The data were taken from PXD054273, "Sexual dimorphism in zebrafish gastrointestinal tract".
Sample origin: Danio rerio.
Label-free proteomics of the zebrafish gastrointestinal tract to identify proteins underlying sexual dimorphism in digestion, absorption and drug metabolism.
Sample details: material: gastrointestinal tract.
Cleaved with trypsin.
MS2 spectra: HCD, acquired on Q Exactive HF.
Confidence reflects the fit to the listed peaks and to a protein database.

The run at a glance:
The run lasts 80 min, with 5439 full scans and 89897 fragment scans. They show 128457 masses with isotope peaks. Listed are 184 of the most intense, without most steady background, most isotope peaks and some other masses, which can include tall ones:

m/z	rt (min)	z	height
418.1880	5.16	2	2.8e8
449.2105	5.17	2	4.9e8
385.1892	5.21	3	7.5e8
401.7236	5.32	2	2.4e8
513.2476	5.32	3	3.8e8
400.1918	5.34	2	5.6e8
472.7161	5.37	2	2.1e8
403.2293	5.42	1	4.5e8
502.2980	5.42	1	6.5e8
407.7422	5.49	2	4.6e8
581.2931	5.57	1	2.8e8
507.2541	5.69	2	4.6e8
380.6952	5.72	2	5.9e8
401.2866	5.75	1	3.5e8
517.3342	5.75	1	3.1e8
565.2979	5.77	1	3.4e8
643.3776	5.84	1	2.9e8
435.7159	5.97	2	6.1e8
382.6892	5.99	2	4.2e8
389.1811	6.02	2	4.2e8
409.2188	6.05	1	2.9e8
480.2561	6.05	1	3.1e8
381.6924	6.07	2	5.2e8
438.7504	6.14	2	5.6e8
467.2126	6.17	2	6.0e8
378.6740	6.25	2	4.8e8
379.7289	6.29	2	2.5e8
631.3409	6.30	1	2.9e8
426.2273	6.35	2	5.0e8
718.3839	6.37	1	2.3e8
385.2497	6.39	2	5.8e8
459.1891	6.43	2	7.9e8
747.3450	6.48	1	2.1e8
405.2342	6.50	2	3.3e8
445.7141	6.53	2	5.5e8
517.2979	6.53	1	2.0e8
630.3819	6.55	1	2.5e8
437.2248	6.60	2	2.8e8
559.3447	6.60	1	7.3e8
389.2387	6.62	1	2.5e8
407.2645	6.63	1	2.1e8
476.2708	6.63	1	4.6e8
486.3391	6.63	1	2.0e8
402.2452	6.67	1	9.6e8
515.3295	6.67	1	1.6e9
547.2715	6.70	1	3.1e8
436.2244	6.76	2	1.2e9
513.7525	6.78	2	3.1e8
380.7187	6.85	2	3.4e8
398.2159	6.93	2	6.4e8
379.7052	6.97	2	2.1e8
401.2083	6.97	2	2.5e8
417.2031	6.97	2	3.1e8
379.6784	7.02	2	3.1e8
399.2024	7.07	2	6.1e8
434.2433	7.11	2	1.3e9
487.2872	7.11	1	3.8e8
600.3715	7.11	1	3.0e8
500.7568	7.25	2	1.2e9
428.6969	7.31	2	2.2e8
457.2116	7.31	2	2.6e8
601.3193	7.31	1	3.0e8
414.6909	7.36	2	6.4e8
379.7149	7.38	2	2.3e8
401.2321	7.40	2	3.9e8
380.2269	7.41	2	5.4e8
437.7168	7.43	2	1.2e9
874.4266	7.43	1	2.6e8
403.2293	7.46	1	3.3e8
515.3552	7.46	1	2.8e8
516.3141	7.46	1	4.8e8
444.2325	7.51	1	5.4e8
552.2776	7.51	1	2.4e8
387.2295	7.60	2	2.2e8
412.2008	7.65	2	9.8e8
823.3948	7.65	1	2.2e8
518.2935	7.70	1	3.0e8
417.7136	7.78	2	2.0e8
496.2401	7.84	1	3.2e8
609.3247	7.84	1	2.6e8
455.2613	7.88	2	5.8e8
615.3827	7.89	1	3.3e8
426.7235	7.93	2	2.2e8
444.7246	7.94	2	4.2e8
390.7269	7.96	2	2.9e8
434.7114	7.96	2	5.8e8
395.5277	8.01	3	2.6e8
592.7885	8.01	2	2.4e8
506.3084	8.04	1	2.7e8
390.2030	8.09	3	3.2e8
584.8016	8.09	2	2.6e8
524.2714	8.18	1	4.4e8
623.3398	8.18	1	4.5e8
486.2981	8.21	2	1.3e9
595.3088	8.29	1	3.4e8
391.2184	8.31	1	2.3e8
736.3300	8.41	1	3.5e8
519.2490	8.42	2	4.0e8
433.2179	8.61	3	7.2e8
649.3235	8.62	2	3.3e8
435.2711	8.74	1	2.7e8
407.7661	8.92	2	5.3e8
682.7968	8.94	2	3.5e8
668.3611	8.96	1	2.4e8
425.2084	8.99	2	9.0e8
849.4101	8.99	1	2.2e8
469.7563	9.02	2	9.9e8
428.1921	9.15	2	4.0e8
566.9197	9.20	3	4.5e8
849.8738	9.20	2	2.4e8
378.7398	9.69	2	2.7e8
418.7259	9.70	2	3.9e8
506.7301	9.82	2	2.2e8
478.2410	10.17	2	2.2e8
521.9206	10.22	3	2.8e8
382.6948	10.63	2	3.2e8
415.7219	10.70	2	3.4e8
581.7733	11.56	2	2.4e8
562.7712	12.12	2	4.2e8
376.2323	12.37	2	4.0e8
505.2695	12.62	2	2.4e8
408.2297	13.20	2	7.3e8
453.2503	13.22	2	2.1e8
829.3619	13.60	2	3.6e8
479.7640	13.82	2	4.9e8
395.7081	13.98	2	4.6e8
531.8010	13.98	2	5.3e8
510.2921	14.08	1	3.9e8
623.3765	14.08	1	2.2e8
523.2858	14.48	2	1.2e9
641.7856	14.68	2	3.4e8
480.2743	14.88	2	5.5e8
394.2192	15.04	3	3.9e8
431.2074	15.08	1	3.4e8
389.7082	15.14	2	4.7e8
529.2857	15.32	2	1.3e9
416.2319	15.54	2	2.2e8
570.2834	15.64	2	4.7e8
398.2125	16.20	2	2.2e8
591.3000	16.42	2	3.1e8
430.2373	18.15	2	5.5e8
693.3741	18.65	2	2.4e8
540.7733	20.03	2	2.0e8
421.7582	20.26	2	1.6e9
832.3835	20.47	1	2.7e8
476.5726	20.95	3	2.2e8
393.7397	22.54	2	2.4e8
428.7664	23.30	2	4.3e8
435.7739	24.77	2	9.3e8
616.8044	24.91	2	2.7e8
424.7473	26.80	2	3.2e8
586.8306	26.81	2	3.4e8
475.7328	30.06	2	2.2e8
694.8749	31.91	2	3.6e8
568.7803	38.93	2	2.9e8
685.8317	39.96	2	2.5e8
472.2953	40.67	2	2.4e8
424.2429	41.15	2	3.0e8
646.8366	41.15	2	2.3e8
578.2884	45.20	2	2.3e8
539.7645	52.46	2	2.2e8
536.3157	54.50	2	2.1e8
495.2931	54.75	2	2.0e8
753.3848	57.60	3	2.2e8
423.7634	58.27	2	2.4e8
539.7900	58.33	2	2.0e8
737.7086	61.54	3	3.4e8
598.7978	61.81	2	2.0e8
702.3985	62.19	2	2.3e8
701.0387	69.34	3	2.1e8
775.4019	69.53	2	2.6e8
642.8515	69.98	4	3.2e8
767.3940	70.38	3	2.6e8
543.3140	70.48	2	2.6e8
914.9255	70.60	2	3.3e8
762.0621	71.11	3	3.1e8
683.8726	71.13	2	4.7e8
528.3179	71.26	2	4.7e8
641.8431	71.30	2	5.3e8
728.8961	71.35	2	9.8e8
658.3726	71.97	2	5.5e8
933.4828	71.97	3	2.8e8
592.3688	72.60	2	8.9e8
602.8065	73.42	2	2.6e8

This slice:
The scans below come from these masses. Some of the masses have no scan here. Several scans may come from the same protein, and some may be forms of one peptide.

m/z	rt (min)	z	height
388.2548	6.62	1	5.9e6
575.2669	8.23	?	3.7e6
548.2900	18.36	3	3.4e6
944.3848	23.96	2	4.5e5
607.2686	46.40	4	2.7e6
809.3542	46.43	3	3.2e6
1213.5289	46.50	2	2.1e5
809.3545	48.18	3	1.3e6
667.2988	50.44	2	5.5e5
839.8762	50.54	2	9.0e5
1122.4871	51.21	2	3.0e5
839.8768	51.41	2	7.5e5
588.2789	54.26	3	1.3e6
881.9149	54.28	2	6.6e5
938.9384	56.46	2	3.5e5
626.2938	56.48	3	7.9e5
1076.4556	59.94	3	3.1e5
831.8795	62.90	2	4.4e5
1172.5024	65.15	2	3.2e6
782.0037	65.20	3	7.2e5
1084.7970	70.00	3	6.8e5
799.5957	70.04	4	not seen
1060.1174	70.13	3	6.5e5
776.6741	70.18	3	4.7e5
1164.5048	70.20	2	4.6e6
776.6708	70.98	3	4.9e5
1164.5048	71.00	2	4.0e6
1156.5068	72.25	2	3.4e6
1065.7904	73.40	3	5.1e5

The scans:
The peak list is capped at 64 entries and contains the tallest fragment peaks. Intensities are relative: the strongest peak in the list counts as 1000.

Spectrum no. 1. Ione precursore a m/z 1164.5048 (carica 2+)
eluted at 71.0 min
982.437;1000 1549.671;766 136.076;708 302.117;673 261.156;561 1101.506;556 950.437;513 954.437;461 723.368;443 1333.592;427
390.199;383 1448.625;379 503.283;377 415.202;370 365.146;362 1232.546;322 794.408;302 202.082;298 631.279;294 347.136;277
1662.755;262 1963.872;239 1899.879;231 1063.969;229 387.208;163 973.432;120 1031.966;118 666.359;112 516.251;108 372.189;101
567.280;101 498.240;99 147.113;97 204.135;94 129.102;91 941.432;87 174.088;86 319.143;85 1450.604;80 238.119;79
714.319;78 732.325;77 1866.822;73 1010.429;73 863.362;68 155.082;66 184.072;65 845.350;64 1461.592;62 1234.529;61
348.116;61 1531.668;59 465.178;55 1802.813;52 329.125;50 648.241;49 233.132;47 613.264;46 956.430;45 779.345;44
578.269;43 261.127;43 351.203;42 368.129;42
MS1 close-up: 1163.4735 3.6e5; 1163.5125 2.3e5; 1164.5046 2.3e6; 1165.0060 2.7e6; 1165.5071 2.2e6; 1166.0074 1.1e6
Putative peptide: NSYPGM(ox)ITDTMFC(cam)AGYLEGGK, very high
Fragment matches: 129.102 = y1-H2O | 136.076 = imm Y | 147.113 = y1 | 155.082 = internal-PG | 174.088 = a2 | 184.072 = b2-H2O | 202.082 = b2 | 204.135 = y2 | 233.132 = internal-M(ox)I-CO | 261.127 = internal-M(ox)I | 261.156 = y3 | 302.117 = internal-PGM(ox) | 347.136 = b3-H2O | 348.116 = b3-NH3 | 365.146 = b3 | 372.189 = y4-H2O | 390.199 = y4 | 415.202 = internal-PGM(ox)I | 465.178 = internal-YPGM(ox) | 503.283 = y5 | 516.251 = internal-PGM(ox)IT | 631.279 = internal-PGM(ox)ITD | 648.241 = b6-H2O | 723.368 = y7 | 779.345 = b7 | 794.408 = y8 | 863.362 = b8-NH3 | 950.437 = y18-CH4SO²⁺ | 954.437 = y9 | 973.432 = y18-H2O²⁺ | 982.437 = y18²⁺ | 1031.966 = y19-CH4SO²⁺ | 1063.969 = y19²⁺ | 1101.506 = y10 | 1232.546 = y11 | 1333.592 = y12 | 1448.625 = y13 | 1531.668 = y14-H2O | 1549.671 = y14 | 1662.755 = y15 | 1802.813 = y17-CH4SO | 1866.822 = y17 | 1963.872 = y18

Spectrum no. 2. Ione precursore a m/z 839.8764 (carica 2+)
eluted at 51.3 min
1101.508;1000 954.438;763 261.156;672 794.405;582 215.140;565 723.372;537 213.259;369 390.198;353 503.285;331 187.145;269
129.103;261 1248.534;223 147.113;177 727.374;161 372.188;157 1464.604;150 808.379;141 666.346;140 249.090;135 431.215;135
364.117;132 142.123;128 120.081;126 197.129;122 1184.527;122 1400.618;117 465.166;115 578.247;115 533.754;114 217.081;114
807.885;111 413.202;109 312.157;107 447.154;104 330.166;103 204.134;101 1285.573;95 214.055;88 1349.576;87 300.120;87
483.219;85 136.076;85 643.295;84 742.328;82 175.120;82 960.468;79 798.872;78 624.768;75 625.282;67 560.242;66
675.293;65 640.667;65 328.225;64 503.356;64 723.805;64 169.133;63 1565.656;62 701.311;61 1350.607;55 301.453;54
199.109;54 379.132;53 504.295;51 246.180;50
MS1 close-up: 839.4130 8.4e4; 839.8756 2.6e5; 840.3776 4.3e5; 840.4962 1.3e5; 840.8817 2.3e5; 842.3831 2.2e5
Against scan 1, the neutral mass is about 649.26 Da lighter. Shared peaks include scan 1's y2, y3, y4, y5, y7, y8, y9 and y10.
Putative peptide: ITDTM(ox)FC(cam)AGYLEGGK, very high
Fragment matches: 120.081 = imm F | 129.103 = y1-H2O | 136.076 = imm Y | 147.113 = y1 | 187.145 = a2 | 197.129 = b2-H2O | 204.134 = y2 | 215.140 = b2 | 217.081 = internal-TD | 249.090 = internal-TM(ox) | 261.156 = y3 | 312.157 = b3-H2O | 330.166 = b3 | 364.117 = internal-DTM(ox) | 372.188 = y4-H2O | 390.198 = y4 | 413.202 = b4-H2O | 431.215 = b4 | 465.166 = internal-TDTM(ox) | 503.285 = y5 | 560.242 = b5-H2O | 578.247 = b5 | 624.768 = y11²⁺ | 643.295 = y12-CH4SO²⁺ | 666.346 = y6 | 675.293 = y12²⁺ | 723.372 = y7 | 723.805 = y13-H2O²⁺ | 794.405 = y8 | 954.438 = y9 | 1101.508 = y10 | 1248.534 = y11 | 1349.576 = y12 | 1400.618 = y13-CH4SO | 1464.604 = y13 | 1565.656 = y14

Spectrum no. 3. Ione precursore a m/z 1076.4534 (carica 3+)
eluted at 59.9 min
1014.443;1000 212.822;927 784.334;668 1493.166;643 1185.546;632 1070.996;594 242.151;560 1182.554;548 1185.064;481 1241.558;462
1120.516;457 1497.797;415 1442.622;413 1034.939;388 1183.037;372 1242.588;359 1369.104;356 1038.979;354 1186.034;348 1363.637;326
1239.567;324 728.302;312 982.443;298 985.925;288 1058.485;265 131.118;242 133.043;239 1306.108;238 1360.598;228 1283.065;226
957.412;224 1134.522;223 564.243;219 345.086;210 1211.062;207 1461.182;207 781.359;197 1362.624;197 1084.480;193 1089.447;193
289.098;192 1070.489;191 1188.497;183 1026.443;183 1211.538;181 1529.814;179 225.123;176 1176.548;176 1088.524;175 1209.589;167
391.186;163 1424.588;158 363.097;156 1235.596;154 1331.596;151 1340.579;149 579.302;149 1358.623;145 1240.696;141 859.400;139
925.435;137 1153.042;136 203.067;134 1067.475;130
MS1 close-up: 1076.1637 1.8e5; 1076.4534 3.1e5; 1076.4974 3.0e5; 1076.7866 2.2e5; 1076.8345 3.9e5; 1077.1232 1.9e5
Putative peptide: DSC(cam)QGDSGGPVVC(cam)NGELHGIVSW(diox)GYGC(cam)AEK, high
Fragment matches: 133.043 = imm C(cam) | 203.067 = b2 | 289.098 = internal-GC(cam)A | 345.086 = b3-H2O | 363.097 = b3 | 564.243 = y5 | 784.334 = y7 | 1026.443 = y18-NH3²⁺ | 1034.939 = y18²⁺ | 1084.480 = y19²⁺ | 1089.447 = y9 | 1182.554 = y21²⁺ | 1188.497 = y10 | 1211.062 = y22²⁺ | 1239.567 = y23²⁺ | 1283.065 = y24²⁺ | 1331.596 = y25-H2O²⁺ | 1340.579 = y25²⁺ | 1358.623 = y12 | 1360.598 = y26-NH3²⁺ | 1369.104 = y26²⁺

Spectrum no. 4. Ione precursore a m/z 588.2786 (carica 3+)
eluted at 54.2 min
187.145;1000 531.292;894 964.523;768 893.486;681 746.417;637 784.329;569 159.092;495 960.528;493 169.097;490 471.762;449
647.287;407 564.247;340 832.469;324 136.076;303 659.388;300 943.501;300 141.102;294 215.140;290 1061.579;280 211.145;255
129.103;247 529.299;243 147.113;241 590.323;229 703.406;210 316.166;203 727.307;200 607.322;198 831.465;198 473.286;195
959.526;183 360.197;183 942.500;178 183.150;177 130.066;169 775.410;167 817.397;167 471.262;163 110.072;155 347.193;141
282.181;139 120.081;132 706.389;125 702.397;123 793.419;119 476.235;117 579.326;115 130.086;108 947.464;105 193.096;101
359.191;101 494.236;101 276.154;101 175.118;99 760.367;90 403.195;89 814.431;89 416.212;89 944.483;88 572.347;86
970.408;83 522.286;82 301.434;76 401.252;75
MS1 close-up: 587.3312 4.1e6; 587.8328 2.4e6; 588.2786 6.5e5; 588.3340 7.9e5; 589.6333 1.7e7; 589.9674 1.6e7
Putative peptide: GELHGIVSWGYGC(cam)AEK, very high
Fragment matches: 110.072 = imm H | 129.103 = y1-H2O | 130.066 = y2-NH3²⁺ | 130.086 = y1-NH3 | 136.076 = imm Y | 147.113 = y1 | 159.092 = imm W | 276.154 = y2 | 347.193 = y3 | 494.236 = b5 | 564.247 = y5 | 579.326 = a6 | 607.322 = b6 | 706.389 = b7 | 727.307 = y6 | 775.410 = b8-H2O | 784.329 = y7 | 793.419 = b8 | 970.408 = y8

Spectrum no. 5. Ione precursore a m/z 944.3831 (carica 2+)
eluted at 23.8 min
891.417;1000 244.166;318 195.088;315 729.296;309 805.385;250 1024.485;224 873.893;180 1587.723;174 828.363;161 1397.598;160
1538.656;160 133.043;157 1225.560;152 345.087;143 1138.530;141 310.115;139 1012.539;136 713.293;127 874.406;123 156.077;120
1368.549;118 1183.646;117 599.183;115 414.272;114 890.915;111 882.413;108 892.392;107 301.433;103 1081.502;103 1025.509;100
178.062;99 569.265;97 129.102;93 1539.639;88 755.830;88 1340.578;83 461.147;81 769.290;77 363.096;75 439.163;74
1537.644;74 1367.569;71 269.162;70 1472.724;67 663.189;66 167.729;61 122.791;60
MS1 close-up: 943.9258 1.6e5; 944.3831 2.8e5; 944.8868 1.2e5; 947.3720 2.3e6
Putative peptide: DSC(cam)QGDSGGPVVC(cam)NGELH, very high
Fragment matches: 133.043 = imm C(cam) | 156.077 = y1 | 269.162 = y2 | 345.087 = b3-H2O | 363.096 = b3 | 461.147 = internal-C(cam)QGD | 569.265 = y5 | 729.296 = y6 | 828.363 = y7 | 1024.485 = y9 | 1081.502 = y10 | 1138.530 = y11 | 1225.560 = y12 | 1340.578 = y13 | 1397.598 = y14

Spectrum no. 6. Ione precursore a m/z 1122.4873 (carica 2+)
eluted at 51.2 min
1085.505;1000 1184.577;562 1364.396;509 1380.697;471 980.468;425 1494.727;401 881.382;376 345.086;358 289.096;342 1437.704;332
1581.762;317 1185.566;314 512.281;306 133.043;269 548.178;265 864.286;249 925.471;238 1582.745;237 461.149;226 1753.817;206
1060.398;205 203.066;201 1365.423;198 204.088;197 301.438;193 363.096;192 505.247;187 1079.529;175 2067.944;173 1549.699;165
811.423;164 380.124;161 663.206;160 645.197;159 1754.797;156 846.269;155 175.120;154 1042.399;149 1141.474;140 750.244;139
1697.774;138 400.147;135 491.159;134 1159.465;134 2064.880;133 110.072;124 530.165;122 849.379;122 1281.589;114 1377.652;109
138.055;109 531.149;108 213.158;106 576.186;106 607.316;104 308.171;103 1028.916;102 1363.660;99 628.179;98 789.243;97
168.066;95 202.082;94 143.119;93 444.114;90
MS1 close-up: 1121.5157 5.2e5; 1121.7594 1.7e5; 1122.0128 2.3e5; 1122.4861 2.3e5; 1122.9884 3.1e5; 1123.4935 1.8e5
Against scan 5, this peptide measures about 356.21 Da heavier. Shared peaks include that scan's b3. Moved by the same mass: scan 5's y1 to 512.281 (y5 here), y5 to 925.471 (y9 here), y6 to 1085.505 (y10 here), y7 to 1184.577 (y11 here), y9 to 1380.697 (y13 here).
Putative peptide: DSC(cam)QGDSGGPVVC(cam)NGELHGIVS, very high
Fragment matches: 110.072 = imm H | 133.043 = imm C(cam) | 202.082 = internal-SGG | 203.066 = b2 | 213.158 = internal-IV | 289.096 = internal-C(cam)Q | 308.171 = internal-LHG | 345.086 = b3-H2O | 363.096 = b3 | 491.159 = b4 | 512.281 = y5 | 530.165 = b5-H2O | 531.149 = b5-NH3 | 548.178 = b5 | 645.197 = b6-H2O | 663.206 = b6 | 750.244 = b7 | 789.243 = b8-H2O | 811.423 = y8 | 846.269 = b9-H2O | 864.286 = b9 | 925.471 = y9 | 1042.399 = b11-H2O | 1060.398 = b11 | 1085.505 = y10 | 1141.474 = b12-H2O | 1159.465 = b12 | 1184.577 = y11 | 1363.660 = y13-NH3 | 1380.697 = y13 | 1437.704 = y14 | 1494.727 = y15 | 1581.762 = y16 | 1753.817 = y18

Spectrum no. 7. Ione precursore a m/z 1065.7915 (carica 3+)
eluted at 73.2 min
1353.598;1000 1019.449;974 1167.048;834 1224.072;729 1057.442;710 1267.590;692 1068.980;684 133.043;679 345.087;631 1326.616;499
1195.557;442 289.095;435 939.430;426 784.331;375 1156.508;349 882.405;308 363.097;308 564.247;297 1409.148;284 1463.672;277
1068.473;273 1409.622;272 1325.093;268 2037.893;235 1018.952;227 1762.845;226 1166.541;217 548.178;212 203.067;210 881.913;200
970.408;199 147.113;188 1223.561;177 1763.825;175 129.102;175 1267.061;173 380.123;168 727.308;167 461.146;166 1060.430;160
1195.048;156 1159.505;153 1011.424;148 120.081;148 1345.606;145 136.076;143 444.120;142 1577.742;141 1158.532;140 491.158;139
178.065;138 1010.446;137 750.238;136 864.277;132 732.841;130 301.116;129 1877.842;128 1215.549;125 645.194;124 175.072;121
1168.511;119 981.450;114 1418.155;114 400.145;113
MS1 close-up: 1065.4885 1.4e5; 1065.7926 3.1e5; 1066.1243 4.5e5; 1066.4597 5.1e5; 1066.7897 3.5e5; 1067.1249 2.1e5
Compared with scan 3, this peptide measures about 31.99 Da lighter. Recurring here: scan 3's b2, b3, y5 and y7. Moved by the same mass, divided by the ion's charge: that scan's y9 to 1057.442, y10 to 1156.508, y12 to 1326.616, y18²⁺ to 1018.952, y19²⁺ to 1068.473.
Putative peptide: DSC(cam)QGDSGGPVVC(cam)NGELHGIVSWGYGC(cam)AEK, very high
Fragment matches: 129.102 = y1-H2O | 133.043 = imm C(cam) | 136.076 = imm Y | 147.113 = y1 | 175.072 = a2 | 203.067 = b2 | 289.095 = internal-GC(cam)A | 301.116 = internal-QGD | 345.087 = b3-H2O | 363.097 = b3 | 461.146 = internal-C(cam)QGD | 491.158 = b4 | 548.178 = b5 | 564.247 = y5 | 645.194 = b6-H2O | 727.308 = y6 | 750.238 = b7 | 784.331 = y7 | 864.277 = b9 | 881.913 = y16²⁺ | 970.408 = y8 | 1010.446 = y18-NH3²⁺ | 1011.424 = b20-H2O²⁺ | 1018.952 = y18²⁺ | 1057.442 = y9 | 1068.473 = y19²⁺ | 1068.980 = y19²⁺ isotope | 1156.508 = y10 | 1166.541 = y21²⁺ | 1195.048 = y22²⁺ | 1223.561 = y23²⁺ | 1326.616 = y12 | 1463.672 = y13

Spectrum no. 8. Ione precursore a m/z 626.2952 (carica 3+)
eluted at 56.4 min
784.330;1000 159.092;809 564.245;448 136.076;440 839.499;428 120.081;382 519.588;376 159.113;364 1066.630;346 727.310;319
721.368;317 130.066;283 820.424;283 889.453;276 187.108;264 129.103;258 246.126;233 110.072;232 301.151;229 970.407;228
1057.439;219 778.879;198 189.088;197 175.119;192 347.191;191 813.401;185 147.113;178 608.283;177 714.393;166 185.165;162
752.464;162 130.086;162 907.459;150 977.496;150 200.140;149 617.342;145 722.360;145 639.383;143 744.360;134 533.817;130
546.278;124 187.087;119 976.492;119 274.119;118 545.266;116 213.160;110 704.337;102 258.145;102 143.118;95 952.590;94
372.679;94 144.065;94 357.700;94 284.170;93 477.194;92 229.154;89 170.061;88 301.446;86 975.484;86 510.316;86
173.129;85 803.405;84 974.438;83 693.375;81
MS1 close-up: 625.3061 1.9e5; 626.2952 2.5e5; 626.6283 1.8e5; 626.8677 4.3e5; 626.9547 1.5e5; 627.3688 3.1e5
Relative to scan 4, the neutral mass is about 114.05 Da heavier. The peaks in common include scan 4's y1, y3, y5, y6, y7 and y8. Moved by the same mass: scan 4's b5 to 608.283 (b6 here), b6 to 721.368 (b7 here), b7 to 820.424 (b8 here), b8 to 907.459 (b9 here).
Putative peptide: NGELHGIVSWGYGC(cam)AEK, very high
Fragment matches: 110.072 = imm H | 129.103 = y1-H2O | 130.066 = y2-NH3²⁺ | 130.086 = y1-NH3 | 136.076 = imm Y | 147.113 = y1 | 159.092 = imm W | 159.113 = internal-VS-CO | 185.165 = internal-IV-CO | 187.108 = internal-VS | 213.160 = internal-IV | 246.126 = internal-SW-CO | 258.145 = y2-H2O | 274.119 = internal-SW | 347.191 = y3 | 477.194 = y8-NH3²⁺ | 564.245 = y5 | 608.283 = b6 | 704.337 = b7-NH3 | 721.368 = b7 | 727.310 = y6 | 784.330 = y7 | 803.405 = b8-NH3 | 820.424 = b8 | 889.453 = b9-H2O | 907.459 = b9 | 970.407 = y8 | 1057.439 = y9

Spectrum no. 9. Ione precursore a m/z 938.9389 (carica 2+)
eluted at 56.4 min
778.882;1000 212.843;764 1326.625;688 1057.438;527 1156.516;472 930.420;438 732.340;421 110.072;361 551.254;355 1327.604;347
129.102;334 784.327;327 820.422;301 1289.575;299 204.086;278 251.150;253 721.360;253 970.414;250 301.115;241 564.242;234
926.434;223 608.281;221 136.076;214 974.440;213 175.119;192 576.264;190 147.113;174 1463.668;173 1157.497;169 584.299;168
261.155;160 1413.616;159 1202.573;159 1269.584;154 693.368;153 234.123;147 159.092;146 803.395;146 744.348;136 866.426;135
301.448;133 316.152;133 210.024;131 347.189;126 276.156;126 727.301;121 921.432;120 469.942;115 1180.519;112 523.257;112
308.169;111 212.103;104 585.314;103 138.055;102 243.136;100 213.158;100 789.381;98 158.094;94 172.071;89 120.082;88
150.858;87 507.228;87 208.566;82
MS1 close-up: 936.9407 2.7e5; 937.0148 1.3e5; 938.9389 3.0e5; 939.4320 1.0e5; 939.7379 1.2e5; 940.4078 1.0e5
The same neutral mass as scan 8, at another charge and at about the same time. Shared peaks include scan 8's b8, y1, y3, y5, y6, y7, y8 and y9.
Putative peptide: NGELHGIVSWGYGC(cam)AEK, very high
Fragment matches: 110.072 = imm H | 129.102 = y1-H2O | 136.076 = imm Y | 147.113 = y1 | 159.092 = imm W | 172.071 = b2 | 213.158 = internal-IV | 243.136 = internal-EL | 251.150 = internal-LH | 276.156 = y2 | 301.115 = b3 | 308.169 = internal-LHG | 347.189 = y3 | 507.228 = y4 | 551.254 = b5 | 564.242 = y5 | 608.281 = b6 | 693.368 = a7 | 721.360 = b7 | 727.301 = y6 | 732.340 = y13²⁺ | 784.327 = y7 | 803.395 = b8-NH3 | 820.422 = b8 | 930.420 = precursor-NH3²⁺ | 970.414 = y8 | 1057.438 = y9 | 1156.516 = y10 | 1269.584 = y11 | 1326.625 = y12 | 1463.668 = y13

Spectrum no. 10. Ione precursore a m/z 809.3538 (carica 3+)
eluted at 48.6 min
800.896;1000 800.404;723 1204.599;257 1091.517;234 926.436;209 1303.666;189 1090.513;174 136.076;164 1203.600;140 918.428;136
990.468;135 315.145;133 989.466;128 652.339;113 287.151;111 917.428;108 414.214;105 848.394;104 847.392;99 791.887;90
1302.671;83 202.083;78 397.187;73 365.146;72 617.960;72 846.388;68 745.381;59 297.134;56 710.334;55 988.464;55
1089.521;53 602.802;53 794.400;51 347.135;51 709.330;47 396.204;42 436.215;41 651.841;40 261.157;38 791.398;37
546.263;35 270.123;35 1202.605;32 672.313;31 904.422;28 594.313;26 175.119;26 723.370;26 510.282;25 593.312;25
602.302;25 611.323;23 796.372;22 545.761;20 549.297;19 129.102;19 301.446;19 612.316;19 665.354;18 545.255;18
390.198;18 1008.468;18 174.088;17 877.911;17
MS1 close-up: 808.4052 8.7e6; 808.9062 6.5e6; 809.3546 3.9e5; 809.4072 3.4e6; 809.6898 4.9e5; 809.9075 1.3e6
Relative to scan 1, this peptide measures about 98.04 Da heavier. Recurring here: that scan's y3, y4, y7 and y8.
Putative peptide: NNSYPGMITDTMFC(cam)AGYLEGGK, low
Fragment matches: 129.102 = y1-H2O | 136.076 = imm Y | 261.157 = y3 | 390.198 = y4 | 723.370 = y7 | 794.400 = y8

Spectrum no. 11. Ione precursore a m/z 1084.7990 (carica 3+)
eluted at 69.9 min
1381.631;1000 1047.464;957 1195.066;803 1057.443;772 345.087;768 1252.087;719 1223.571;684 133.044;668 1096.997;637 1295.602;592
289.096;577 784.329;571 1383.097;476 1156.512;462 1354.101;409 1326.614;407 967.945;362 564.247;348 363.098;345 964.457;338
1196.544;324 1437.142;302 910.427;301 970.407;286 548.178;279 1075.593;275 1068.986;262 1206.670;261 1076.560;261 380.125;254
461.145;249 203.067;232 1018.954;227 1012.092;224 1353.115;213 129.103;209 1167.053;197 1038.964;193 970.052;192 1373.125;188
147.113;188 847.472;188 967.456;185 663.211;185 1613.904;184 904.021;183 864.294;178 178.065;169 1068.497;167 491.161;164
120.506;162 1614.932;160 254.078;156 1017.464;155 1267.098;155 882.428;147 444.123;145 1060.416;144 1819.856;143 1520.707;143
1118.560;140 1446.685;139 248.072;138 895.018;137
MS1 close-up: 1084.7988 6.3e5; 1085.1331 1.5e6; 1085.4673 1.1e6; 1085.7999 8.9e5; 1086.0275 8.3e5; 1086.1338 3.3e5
Compared with scan 7, the neutral mass is about 57.02 Da heavier. Recurring here: scan 7's b9, y1, y5, y7, y8, y9, y10 and y12. Shifted by that mass, divided by the ion's charge: that scan's y13 to 1520.707, y16²⁺ to 910.427, y18²⁺ to 1047.464, y19²⁺ to 1096.997, y21²⁺ to 1195.066.
Putative peptide: DSC(cam)QGDSGGPVVC(cam)NGELH(cam)GIVSWGYGC(cam)AEK, moderate
Fragment matches: 129.103 = y1-H2O | 133.044 = imm C(cam) | 147.113 = y1 | 203.067 = b2 | 248.072 = internal-SC(cam) | 289.096 = internal-C(cam)Q | 345.087 = b3-H2O | 363.098 = b3 | 461.145 = internal-C(cam)QGD | 491.161 = b4 | 548.178 = b5 | 564.247 = y5 | 663.211 = b6 | 784.329 = y7 | 864.294 = b9 | 910.427 = y16²⁺ | 967.456 = y17²⁺ | 970.407 = y8 | 1038.964 = y18-NH3²⁺ | 1047.464 = y18²⁺ | 1057.443 = y9 | 1060.416 = b11 | 1096.997 = y19²⁺ | 1156.512 = y10 | 1195.066 = y21²⁺ | 1223.571 = y22²⁺ | 1252.087 = y23²⁺ | 1295.602 = y24²⁺ | 1326.614 = y12 | 1353.115 = y25²⁺ | 1373.125 = y26-NH3²⁺ | 1381.631 = y26²⁺ | 1437.142 = y27-NH3²⁺ | 1520.707 = y13 | 1819.856 = y16

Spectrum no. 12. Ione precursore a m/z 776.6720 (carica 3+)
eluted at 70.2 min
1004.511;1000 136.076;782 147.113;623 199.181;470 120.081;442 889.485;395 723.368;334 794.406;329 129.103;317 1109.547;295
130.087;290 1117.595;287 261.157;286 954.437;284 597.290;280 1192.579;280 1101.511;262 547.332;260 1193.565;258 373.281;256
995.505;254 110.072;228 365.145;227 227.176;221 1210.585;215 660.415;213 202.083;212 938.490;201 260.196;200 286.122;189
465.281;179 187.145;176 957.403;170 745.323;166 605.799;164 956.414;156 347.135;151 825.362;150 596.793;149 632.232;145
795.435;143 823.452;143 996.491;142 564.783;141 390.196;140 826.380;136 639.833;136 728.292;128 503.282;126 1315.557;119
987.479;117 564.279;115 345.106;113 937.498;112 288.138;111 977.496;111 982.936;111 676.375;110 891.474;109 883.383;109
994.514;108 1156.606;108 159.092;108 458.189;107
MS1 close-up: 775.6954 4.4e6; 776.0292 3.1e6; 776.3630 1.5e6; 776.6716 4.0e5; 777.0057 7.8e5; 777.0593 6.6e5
Same neutral mass as scan 1, at another charge. A modification may sit on another residue here, which would move the fragments between the two sites. Shared peaks include that scan's y1, y3, y4, y5, y7, y8, y9 and y10.
Putative peptide: NSYPGMITDTM(ox)FC(cam)AGYLEGGK, low; NSYPGM(ox)ITDTMFC(cam)AGYLEGGK, low
Fragment matches (first sequence): 120.081 = imm F | 129.103 = y1-H2O | 130.087 = y1-NH3 | 136.076 = imm Y | 147.113 = y1 | 202.083 = b2 | 261.157 = y3 | 286.122 = internal-PGM | 347.135 = b3-H2O | 365.145 = b3 | 390.196 = y4 | 503.282 = y5 | 723.368 = y7 | 794.406 = y8 | 954.437 = y9 | 1101.511 = y10

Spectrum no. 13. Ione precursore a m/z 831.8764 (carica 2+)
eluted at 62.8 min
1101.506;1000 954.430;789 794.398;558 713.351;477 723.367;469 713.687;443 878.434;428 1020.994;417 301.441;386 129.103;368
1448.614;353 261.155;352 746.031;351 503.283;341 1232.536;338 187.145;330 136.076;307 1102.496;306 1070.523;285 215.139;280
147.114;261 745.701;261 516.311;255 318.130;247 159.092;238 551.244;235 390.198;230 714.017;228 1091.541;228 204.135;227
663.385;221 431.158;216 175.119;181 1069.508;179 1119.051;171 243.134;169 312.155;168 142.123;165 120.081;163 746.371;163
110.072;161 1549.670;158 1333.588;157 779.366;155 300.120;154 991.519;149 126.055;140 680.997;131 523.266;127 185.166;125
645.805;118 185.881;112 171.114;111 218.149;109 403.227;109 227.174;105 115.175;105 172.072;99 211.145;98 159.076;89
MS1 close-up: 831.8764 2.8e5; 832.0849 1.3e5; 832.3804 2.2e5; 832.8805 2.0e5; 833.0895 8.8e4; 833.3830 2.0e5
Relative to scan 2, this peptide measures about 16.00 Da lighter. Recurring here: scan 2's y2, y3, y4, y5, y7, y8, y9 and y10. Moved by the same mass: that scan's y11 to 1232.536, y12 to 1333.588, y13 to 1448.614, y14 to 1549.670.
Putative peptide: ITDTMFC(cam)AGYLEGGK, very high
Fragment matches: 120.081 = imm F | 129.103 = y1-H2O | 136.076 = imm Y | 147.114 = y1 | 187.145 = a2 | 204.135 = y2 | 215.139 = b2 | 243.134 = internal-LE | 261.155 = y3 | 300.120 = internal-TDT-H2O | 312.155 = b3-H2O | 318.130 = internal-TDT | 390.198 = y4 | 503.283 = y5 | 551.244 = y10²⁺ | 723.367 = y7 | 794.398 = y8 | 954.430 = y9 | 1101.506 = y10 | 1232.536 = y11 | 1333.588 = y12 | 1448.614 = y13 | 1549.670 = y14

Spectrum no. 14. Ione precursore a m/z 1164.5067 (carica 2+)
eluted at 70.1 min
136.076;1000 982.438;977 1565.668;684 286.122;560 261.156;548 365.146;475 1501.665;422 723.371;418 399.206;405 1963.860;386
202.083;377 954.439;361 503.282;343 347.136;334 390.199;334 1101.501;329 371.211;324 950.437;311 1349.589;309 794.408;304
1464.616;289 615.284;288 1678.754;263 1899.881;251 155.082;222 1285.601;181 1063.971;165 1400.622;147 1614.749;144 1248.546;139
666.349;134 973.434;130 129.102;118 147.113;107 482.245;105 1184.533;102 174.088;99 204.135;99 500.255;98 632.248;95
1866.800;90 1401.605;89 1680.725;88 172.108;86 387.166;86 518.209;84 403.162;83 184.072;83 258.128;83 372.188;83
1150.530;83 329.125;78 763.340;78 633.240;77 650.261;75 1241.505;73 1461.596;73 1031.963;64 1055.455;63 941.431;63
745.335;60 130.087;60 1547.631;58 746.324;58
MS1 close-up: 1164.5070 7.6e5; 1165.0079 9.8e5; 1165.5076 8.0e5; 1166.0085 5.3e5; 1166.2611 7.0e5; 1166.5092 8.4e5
Same precursor as scan 1. A modification may sit on another residue here, which would move the fragments between the two sites. The peaks in common include scan 1's y7, y8, y9, y10, y17, y18, y18²⁺ and y19²⁺.
Putative peptide: NSYPGMITDTM(ox)FC(cam)AGYLEGGK, very high
Fragment matches: 129.102 = y1-H2O | 130.087 = y1-NH3 | 136.076 = imm Y | 147.113 = y1 | 155.082 = internal-PG | 174.088 = a2 | 184.072 = b2-H2O | 202.083 = b2 | 204.135 = y2 | 261.156 = y3 | 286.122 = internal-PGM | 347.136 = b3-H2O | 365.146 = b3 | 372.188 = y4-H2O | 390.199 = y4 | 399.206 = internal-PGMI | 500.255 = internal-PGMIT | 503.282 = y5 | 615.284 = internal-PGMITD | 632.248 = b6-H2O | 633.240 = b6-NH3 | 650.261 = b6 | 666.349 = y6 | 723.371 = y7 | 745.335 = b7-H2O | 746.324 = b7-NH3 | 763.340 = b7 | 794.408 = y8 | 950.437 = y18-CH4SO²⁺ | 954.439 = y9 | 973.434 = y18-H2O²⁺ | 982.438 = y18²⁺ | 1031.963 = y19-CH4SO²⁺ | 1055.455 = y19-NH3²⁺ | 1063.971 = y19²⁺ | 1101.501 = y10 | 1248.546 = y11 | 1349.589 = y12 | 1400.622 = y13-CH4SO | 1464.616 = y13 | 1501.665 = y14-CH4SO | 1565.668 = y14 | 1614.749 = y15-CH4SO | 1678.754 = y15 | 1866.800 = y17 | 1963.860 = y18

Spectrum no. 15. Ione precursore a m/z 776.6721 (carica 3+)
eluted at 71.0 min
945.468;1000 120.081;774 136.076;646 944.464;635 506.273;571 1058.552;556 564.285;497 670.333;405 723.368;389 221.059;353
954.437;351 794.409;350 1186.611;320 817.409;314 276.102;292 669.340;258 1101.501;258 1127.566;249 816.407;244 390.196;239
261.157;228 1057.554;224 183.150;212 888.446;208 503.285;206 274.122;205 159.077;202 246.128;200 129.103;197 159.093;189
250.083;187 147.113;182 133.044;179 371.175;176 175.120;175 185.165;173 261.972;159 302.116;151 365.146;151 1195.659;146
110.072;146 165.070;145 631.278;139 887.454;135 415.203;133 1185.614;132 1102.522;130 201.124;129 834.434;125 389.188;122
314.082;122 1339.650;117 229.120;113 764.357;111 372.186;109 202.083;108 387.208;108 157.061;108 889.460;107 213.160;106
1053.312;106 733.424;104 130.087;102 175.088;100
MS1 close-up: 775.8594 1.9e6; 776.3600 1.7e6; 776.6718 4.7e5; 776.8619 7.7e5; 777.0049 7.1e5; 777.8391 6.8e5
Same neutral mass as scan 1, at another charge and at about the same time. A modification may sit on another residue here, which would move the fragments between the two sites. Recurring here: that scan's y1, y3, y4, y5, y7, y8, y9 and y10.
Putative peptide: NSYPGMITDTM(ox)FC(cam)AGYLEGGK, low; NSYPGM(ox)ITDTMFC(cam)AGYLEGGK, low
Fragment matches (first sequence): 120.081 = imm F | 129.103 = y1-H2O | 130.087 = y1-NH3 | 133.044 = imm C(cam) | 136.076 = imm Y | 147.113 = y1 | 202.083 = b2 | 261.157 = y3 | 365.146 = b3 | 372.186 = y4-H2O | 389.188 = y8-NH3²⁺ | 390.196 = y4 | 503.285 = y5 | 723.368 = y7 | 794.409 = y8 | 954.437 = y9 | 1101.501 = y10

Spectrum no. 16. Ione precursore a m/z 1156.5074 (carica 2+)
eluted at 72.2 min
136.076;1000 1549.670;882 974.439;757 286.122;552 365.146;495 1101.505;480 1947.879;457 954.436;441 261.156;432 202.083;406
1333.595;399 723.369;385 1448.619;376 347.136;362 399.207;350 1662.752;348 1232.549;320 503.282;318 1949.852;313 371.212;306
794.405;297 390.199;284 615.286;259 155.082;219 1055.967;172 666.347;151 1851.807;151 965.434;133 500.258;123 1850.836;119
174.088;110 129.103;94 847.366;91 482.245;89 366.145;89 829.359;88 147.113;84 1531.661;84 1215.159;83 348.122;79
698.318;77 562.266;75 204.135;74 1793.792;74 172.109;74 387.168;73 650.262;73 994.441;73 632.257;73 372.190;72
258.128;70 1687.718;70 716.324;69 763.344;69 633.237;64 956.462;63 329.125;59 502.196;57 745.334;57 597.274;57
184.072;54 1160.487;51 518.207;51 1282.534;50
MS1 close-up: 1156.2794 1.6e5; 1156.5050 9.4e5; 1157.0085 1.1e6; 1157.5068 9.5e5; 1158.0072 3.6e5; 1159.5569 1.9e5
Relative to scan 1, the neutral mass is about 15.99 Da lighter. The peaks in common include scan 1's y8, y9, y10, y11, y12, y13, y14 and y15. Moved by the same mass, divided by the ion's charge: scan 1's b7 to 763.344, y18 to 1947.879, y18²⁺ to 974.439, y19²⁺ to 1055.967.
Putative peptide: NSYPGMITDTMFC(cam)AGYLEGGK, very high
Fragment matches: 129.103 = y1-H2O | 136.076 = imm Y | 147.113 = y1 | 155.082 = internal-PG | 174.088 = a2 | 184.072 = b2-H2O | 202.083 = b2 | 204.135 = y2 | 261.156 = y3 | 286.122 = internal-PGM | 347.136 = b3-H2O | 348.122 = b3-NH3 | 365.146 = b3 | 372.190 = y4-H2O | 390.199 = y4 | 399.207 = internal-PGMI | 500.258 = internal-PGMIT | 502.196 = b5-NH3 | 503.282 = y5 | 615.286 = internal-PGMITD | 632.257 = b6-H2O | 633.237 = b6-NH3 | 650.262 = b6 | 666.347 = y6 | 723.369 = y7 | 745.334 = b7-H2O | 763.344 = b7 | 794.405 = y8 | 847.366 = b8-NH3 | 954.436 = y9 | 965.434 = y18-H2O²⁺ | 974.439 = y18²⁺ | 1055.967 = y19²⁺ | 1101.505 = y10 | 1232.549 = y11 | 1333.595 = y12 | 1448.619 = y13 | 1531.661 = y14-H2O | 1549.670 = y14 | 1662.752 = y15 | 1793.792 = y16 | 1947.879 = y18

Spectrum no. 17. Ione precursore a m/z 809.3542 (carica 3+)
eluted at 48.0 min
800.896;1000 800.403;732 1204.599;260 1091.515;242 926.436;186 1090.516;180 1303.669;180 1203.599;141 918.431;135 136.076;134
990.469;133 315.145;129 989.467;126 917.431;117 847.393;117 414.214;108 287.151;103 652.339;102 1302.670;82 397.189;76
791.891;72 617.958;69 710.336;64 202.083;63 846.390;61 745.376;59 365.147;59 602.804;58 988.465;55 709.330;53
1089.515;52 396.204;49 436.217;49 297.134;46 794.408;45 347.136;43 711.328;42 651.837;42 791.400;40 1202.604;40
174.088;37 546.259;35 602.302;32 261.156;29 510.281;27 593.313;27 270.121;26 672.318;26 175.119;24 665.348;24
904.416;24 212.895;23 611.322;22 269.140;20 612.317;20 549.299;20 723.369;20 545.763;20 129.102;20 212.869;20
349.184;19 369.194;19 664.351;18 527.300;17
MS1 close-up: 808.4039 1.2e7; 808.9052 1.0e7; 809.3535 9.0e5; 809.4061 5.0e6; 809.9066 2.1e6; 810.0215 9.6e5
Compared with scan 16, the neutral mass is about 114.04 Da heavier. Shared peaks include scan 16's y3, y7 and y8.
Putative peptide: NNSYPGMITDTMFC(cam)AGYLEGGK, low
Fragment matches: 129.102 = y1-H2O | 136.076 = imm Y | 261.156 = y3 | 723.369 = y7 | 794.408 = y8

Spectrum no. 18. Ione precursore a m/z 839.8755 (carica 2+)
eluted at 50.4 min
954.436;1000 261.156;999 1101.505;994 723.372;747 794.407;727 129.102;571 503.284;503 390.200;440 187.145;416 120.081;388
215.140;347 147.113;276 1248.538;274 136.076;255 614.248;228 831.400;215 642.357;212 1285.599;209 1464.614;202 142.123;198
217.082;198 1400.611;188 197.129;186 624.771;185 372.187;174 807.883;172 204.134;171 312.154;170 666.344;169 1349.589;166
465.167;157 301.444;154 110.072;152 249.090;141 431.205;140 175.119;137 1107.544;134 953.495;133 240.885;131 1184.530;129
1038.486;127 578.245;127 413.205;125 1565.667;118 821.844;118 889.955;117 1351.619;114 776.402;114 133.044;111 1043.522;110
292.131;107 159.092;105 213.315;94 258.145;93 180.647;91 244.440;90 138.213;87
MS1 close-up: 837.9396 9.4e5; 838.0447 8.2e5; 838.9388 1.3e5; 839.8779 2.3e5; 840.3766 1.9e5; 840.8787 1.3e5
Same precursor as scan 2. Shared peaks include that scan's y8, y9, y10, y11, y11²⁺, y12, y13 and y14.
Putative peptide: ITDTM(ox)FC(cam)AGYLEGGK, very high
Fragment matches: 120.081 = imm F | 129.102 = y1-H2O | 133.044 = imm C(cam) | 136.076 = imm Y | 147.113 = y1 | 187.145 = a2 | 197.129 = b2-H2O | 204.134 = y2 | 215.140 = b2 | 217.082 = internal-TD | 249.090 = internal-TM(ox) | 261.156 = y3 | 292.131 = internal-AGY | 312.154 = b3-H2O | 372.187 = y4-H2O | 390.200 = y4 | 413.205 = b4-H2O | 465.167 = internal-TDTM(ox) | 503.284 = y5 | 578.245 = b5 | 624.771 = y11²⁺ | 666.344 = y6 | 723.372 = y7 | 776.402 = y8-H2O | 794.407 = y8 | 807.883 = precursor-CH4SO²⁺ | 954.436 = y9 | 1101.505 = y10 | 1248.538 = y11 | 1349.589 = y12 | 1400.611 = y13-CH4SO | 1464.614 = y13 | 1565.667 = y14

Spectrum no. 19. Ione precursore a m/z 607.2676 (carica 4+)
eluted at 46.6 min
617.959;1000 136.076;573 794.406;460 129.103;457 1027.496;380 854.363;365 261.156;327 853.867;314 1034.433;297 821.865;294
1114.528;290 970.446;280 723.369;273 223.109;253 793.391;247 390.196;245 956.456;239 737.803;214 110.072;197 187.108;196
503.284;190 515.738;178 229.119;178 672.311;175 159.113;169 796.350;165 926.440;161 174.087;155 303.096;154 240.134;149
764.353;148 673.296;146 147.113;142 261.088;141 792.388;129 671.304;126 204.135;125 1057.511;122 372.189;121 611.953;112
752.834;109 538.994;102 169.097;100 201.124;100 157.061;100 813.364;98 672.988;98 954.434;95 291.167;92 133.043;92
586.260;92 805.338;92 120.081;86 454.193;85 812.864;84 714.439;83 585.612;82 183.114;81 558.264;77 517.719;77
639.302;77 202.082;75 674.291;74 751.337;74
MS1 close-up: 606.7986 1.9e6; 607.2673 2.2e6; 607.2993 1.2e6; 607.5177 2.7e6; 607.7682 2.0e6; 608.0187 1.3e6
Against scan 16, this peptide measures about 114.04 Da heavier. The peaks in common include scan 16's y1, y2, y3, y4, y5, y7, y8 and y9.
Putative peptide: NNSYPGMITDTMFC(cam)AGYLEGGK, high
Fragment matches: 120.081 = imm F | 129.103 = y1-H2O | 133.043 = imm C(cam) | 136.076 = imm Y | 147.113 = y1 | 187.108 = y2-NH3 | 204.135 = y2 | 261.156 = y3 | 372.189 = y4-H2O | 390.196 = y4 | 503.284 = y5 | 723.369 = y7 | 794.406 = y8 | 954.434 = y9

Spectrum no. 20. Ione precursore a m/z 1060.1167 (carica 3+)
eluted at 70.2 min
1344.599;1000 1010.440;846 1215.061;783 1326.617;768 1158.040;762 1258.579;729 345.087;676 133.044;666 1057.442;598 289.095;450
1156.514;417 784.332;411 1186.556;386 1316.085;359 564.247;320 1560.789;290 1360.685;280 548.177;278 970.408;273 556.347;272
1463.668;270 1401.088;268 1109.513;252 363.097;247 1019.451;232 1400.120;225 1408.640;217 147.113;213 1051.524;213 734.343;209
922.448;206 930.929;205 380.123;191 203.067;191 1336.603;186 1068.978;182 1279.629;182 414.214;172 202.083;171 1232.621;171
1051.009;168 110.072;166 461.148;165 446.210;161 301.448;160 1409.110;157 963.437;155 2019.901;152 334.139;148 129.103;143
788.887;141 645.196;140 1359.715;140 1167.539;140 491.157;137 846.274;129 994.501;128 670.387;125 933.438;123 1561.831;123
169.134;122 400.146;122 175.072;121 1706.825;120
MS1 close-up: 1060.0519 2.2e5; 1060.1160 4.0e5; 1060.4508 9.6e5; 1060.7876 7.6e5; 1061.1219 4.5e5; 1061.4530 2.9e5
Compared with scan 7, this peptide measures about 17.02 Da lighter. Shared peaks include that scan's y1, y5, y7, y8, y9, y10, y12 and y13. Moved by the same mass, divided by the ion's charge: scan 7's y18²⁺ to 1010.440, y21²⁺ to 1158.040, y22²⁺ to 1186.556, y23²⁺ to 1215.061.
Putative peptide: DSC(cam)QGDSGGPVVC(cam)N(-nh3)GELHGIVSWGYGC(cam)AEK, moderate
Fragment matches: 110.072 = imm H | 129.103 = y1-H2O | 133.044 = imm C(cam) | 147.113 = y1 | 175.072 = a2 | 202.083 = internal-SGG | 203.067 = b2 | 289.095 = internal-C(cam)Q | 345.087 = b3-H2O | 363.097 = b3 | 461.148 = internal-C(cam)QGD | 491.157 = b4 | 548.177 = b5 | 564.247 = y5 | 645.196 = b6-H2O | 784.332 = y7 | 788.887 = y14²⁺ | 846.274 = b9-H2O | 970.408 = y8 | 1010.440 = y18²⁺ | 1057.442 = y9 | 1109.513 = y20²⁺ | 1156.514 = y10 | 1158.040 = y21²⁺ | 1186.556 = y22²⁺ | 1215.061 = y23²⁺ | 1258.579 = y24²⁺ | 1316.085 = y25²⁺ | 1326.617 = y12 | 1344.599 = y26²⁺ | 1400.120 = y27-NH3²⁺ | 1408.640 = y27²⁺ | 1463.668 = y13 | 2019.901 = y18

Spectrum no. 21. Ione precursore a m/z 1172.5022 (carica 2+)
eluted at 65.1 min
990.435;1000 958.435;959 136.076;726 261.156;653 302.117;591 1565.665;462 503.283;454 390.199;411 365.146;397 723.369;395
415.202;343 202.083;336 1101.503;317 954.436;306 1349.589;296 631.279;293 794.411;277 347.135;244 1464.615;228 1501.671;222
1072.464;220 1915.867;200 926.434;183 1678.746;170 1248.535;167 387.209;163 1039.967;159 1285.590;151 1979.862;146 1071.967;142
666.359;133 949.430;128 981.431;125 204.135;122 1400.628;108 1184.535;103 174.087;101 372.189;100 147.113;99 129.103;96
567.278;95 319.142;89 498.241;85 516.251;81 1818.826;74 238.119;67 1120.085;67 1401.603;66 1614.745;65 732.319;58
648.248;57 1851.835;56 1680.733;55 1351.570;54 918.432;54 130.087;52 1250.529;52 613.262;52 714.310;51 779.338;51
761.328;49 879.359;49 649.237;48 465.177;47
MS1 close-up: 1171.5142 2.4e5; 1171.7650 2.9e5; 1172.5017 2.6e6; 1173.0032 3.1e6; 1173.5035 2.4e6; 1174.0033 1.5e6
Relative to scan 14, this peptide measures about 15.99 Da heavier. The peaks in common include scan 14's y8, y9, y10, y11, y12, y13, y14 and y15. Shifted by that mass, divided by the ion's charge: scan 14's b7 to 779.338, y18 to 1979.862, y18²⁺ to 990.435, y19²⁺ to 1071.967.
Putative peptide: NSYPGM(ox)ITDTM(ox)FC(cam)AGYLEGGK, very high
Fragment matches: 129.103 = y1-H2O | 130.087 = y1-NH3 | 136.076 = imm Y | 147.113 = y1 | 174.087 = a2 | 202.083 = b2 | 204.135 = y2 | 261.156 = y3 | 302.117 = internal-PGM(ox) | 347.135 = b3-H2O | 365.146 = b3 | 372.189 = y4-H2O | 390.199 = y4 | 415.202 = internal-PGM(ox)I | 503.283 = y5 | 516.251 = internal-PGM(ox)IT | 631.279 = internal-PGM(ox)ITD | 648.248 = b6-H2O | 723.369 = y7 | 761.328 = b7-H2O | 779.338 = b7 | 794.411 = y8 | 954.436 = y9 | 958.435 = y18-CH4SO²⁺ | 981.431 = y18-H2O²⁺ | 990.435 = y18²⁺ | 1039.967 = y19-CH4SO²⁺ | 1071.967 = y19²⁺ | 1072.464 = y19²⁺ isotope | 1101.503 = y10 | 1184.535 = y11-CH4SO | 1248.535 = y11 | 1285.590 = y12-CH4SO | 1349.589 = y12 | 1464.615 = y13 | 1501.671 = y14-CH4SO | 1565.665 = y14 | 1614.745 = y15-CH4SO | 1678.746 = y15 | 1915.867 = y18-CH4SO | 1979.862 = y18

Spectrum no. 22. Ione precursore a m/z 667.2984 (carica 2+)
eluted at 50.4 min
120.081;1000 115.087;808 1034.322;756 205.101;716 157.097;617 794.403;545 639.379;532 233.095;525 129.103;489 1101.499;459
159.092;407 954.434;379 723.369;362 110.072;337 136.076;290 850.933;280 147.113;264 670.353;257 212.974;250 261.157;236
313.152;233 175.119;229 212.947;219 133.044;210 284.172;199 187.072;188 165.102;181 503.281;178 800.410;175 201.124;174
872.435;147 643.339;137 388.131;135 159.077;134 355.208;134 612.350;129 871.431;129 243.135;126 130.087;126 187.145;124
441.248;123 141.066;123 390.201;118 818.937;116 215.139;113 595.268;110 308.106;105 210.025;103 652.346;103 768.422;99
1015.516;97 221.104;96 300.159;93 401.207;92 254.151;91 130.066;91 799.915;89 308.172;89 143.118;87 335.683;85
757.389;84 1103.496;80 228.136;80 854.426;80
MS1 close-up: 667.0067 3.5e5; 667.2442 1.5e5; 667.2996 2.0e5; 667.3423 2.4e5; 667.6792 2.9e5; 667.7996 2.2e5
Against scan 13, this peptide measures about 329.16 Da lighter. The peaks in common include that scan's y1, y3, y4, y5, y7, y8, y9 and y10.
Putative peptide: TMFC(cam)AGYLEGGK, very high
Fragment matches: 120.081 = imm F | 129.103 = y1-H2O | 130.087 = y1-NH3 | 133.044 = imm C(cam) | 136.076 = imm Y | 147.113 = y1 | 205.101 = a2 | 233.095 = b2 | 261.157 = y3 | 390.201 = y4 | 503.281 = y5 | 723.369 = y7 | 794.403 = y8 | 954.434 = y9 | 1101.499 = y10

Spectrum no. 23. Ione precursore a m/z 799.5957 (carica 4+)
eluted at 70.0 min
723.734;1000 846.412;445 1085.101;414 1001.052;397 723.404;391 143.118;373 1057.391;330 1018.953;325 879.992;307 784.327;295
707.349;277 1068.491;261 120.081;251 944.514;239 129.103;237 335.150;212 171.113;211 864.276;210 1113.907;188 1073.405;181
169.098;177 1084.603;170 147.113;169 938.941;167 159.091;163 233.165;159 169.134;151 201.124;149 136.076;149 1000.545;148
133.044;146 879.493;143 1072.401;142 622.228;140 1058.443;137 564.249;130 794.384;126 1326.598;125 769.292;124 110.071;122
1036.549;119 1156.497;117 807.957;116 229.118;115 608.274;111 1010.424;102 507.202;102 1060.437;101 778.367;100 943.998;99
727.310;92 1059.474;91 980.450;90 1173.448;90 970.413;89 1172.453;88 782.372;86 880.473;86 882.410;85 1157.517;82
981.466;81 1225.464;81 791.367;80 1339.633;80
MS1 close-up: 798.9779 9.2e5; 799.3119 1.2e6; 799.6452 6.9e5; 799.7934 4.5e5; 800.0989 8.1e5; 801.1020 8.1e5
The same neutral mass as scan 7, in a different charge state, but 3 min earlier. Shared peaks include that scan's y5, y6, y7, y8, y10, y12, y18²⁺ and y19²⁺.
Putative peptide: DSC(cam)QGDSGGPVVC(cam)NGELHGIVSWGYGC(cam)AEK, high
Fragment matches: 110.071 = imm H | 129.103 = y1-H2O | 133.044 = imm C(cam) | 136.076 = imm Y | 147.113 = y1 | 159.091 = imm W | 564.249 = y5 | 727.310 = y6 | 784.327 = y7 | 864.276 = b9 | 938.941 = y17²⁺ | 970.413 = y8 | 1010.424 = y18-NH3²⁺ | 1018.953 = y18²⁺ | 1059.474 = y19-H2O²⁺ | 1068.491 = y19²⁺ | 1156.497 = y10 | 1326.598 = y12

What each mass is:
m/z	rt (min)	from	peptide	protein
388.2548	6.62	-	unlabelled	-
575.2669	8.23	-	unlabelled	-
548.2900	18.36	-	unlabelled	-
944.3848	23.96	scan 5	DSC(cam)QGDSGGPVVC(cam)NGELH	prss59.1
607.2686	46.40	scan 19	NNSYPGMITDTMFC(cam)AGYLEGGK	prss59.1
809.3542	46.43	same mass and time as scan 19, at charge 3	NNSYPGMITDTMFC(cam)AGYLEGGK	prss59.1
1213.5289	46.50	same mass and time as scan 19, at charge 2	NNSYPGMITDTMFC(cam)AGYLEGGK	prss59.1
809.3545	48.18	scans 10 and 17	NNSYPGMITDTMFC(cam)AGYLEGGK (uncertain)	prss59.1, if the peptide is right
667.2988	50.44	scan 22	TMFC(cam)AGYLEGGK	prss59.1
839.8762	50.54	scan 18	ITDTM(ox)FC(cam)AGYLEGGK	prss59.1
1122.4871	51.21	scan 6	DSC(cam)QGDSGGPVVC(cam)NGELHGIVS	prss59.1
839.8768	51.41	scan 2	ITDTM(ox)FC(cam)AGYLEGGK	prss59.1
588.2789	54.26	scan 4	GELHGIVSWGYGC(cam)AEK	prss59.1
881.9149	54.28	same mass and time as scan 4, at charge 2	GELHGIVSWGYGC(cam)AEK	prss59.1
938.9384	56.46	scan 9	NGELHGIVSWGYGC(cam)AEK	prss59.1
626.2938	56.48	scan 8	NGELHGIVSWGYGC(cam)AEK	prss59.1
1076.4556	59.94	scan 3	DSC(cam)QGDSGGPVVC(cam)NGELHGIVSW(diox)GYGC(cam)AEK	prss59.1
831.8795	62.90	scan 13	ITDTMFC(cam)AGYLEGGK	prss59.1
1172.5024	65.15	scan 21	NSYPGM(ox)ITDTM(ox)FC(cam)AGYLEGGK	prss59.1
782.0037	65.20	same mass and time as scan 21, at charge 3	NSYPGM(ox)ITDTM(ox)FC(cam)AGYLEGGK	prss59.1
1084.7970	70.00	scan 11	DSC(cam)QGDSGGPVVC(cam)NGELH(cam)GIVSWGYGC(cam)AEK (uncertain)	prss59.1, if the peptide is right
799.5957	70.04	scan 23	DSC(cam)QGDSGGPVVC(cam)NGELHGIVSWGYGC(cam)AEK	prss59.1
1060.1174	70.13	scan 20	DSC(cam)QGDSGGPVVC(cam)N(-nh3)GELHGIVSWGYGC(cam)AEK (uncertain)	prss59.1, if the peptide is right
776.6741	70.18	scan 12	NSYPGMITDTM(ox)FC(cam)AGYLEGGK (site uncertain)	prss59.1
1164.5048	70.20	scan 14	NSYPGMITDTM(ox)FC(cam)AGYLEGGK	prss59.1
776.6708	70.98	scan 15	NSYPGMITDTM(ox)FC(cam)AGYLEGGK (site uncertain)	prss59.1
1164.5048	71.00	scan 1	NSYPGM(ox)ITDTMFC(cam)AGYLEGGK	prss59.1
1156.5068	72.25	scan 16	NSYPGMITDTMFC(cam)AGYLEGGK	prss59.1
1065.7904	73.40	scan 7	DSC(cam)QGDSGGPVVC(cam)NGELHGIVSWGYGC(cam)AEK	prss59.1

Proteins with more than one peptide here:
- Scans 1, 2, 3, 4, 5, 6, 7, 8, 9, 12, 13, 14, 15, 16, 18, 19, 21, 22 and 23: 9 peptides of trypsin (prss59.1, F1R894). These scans cover residues 168-219 of its 242 residues. Scans 10, 11, 17 and 20 may belong here too.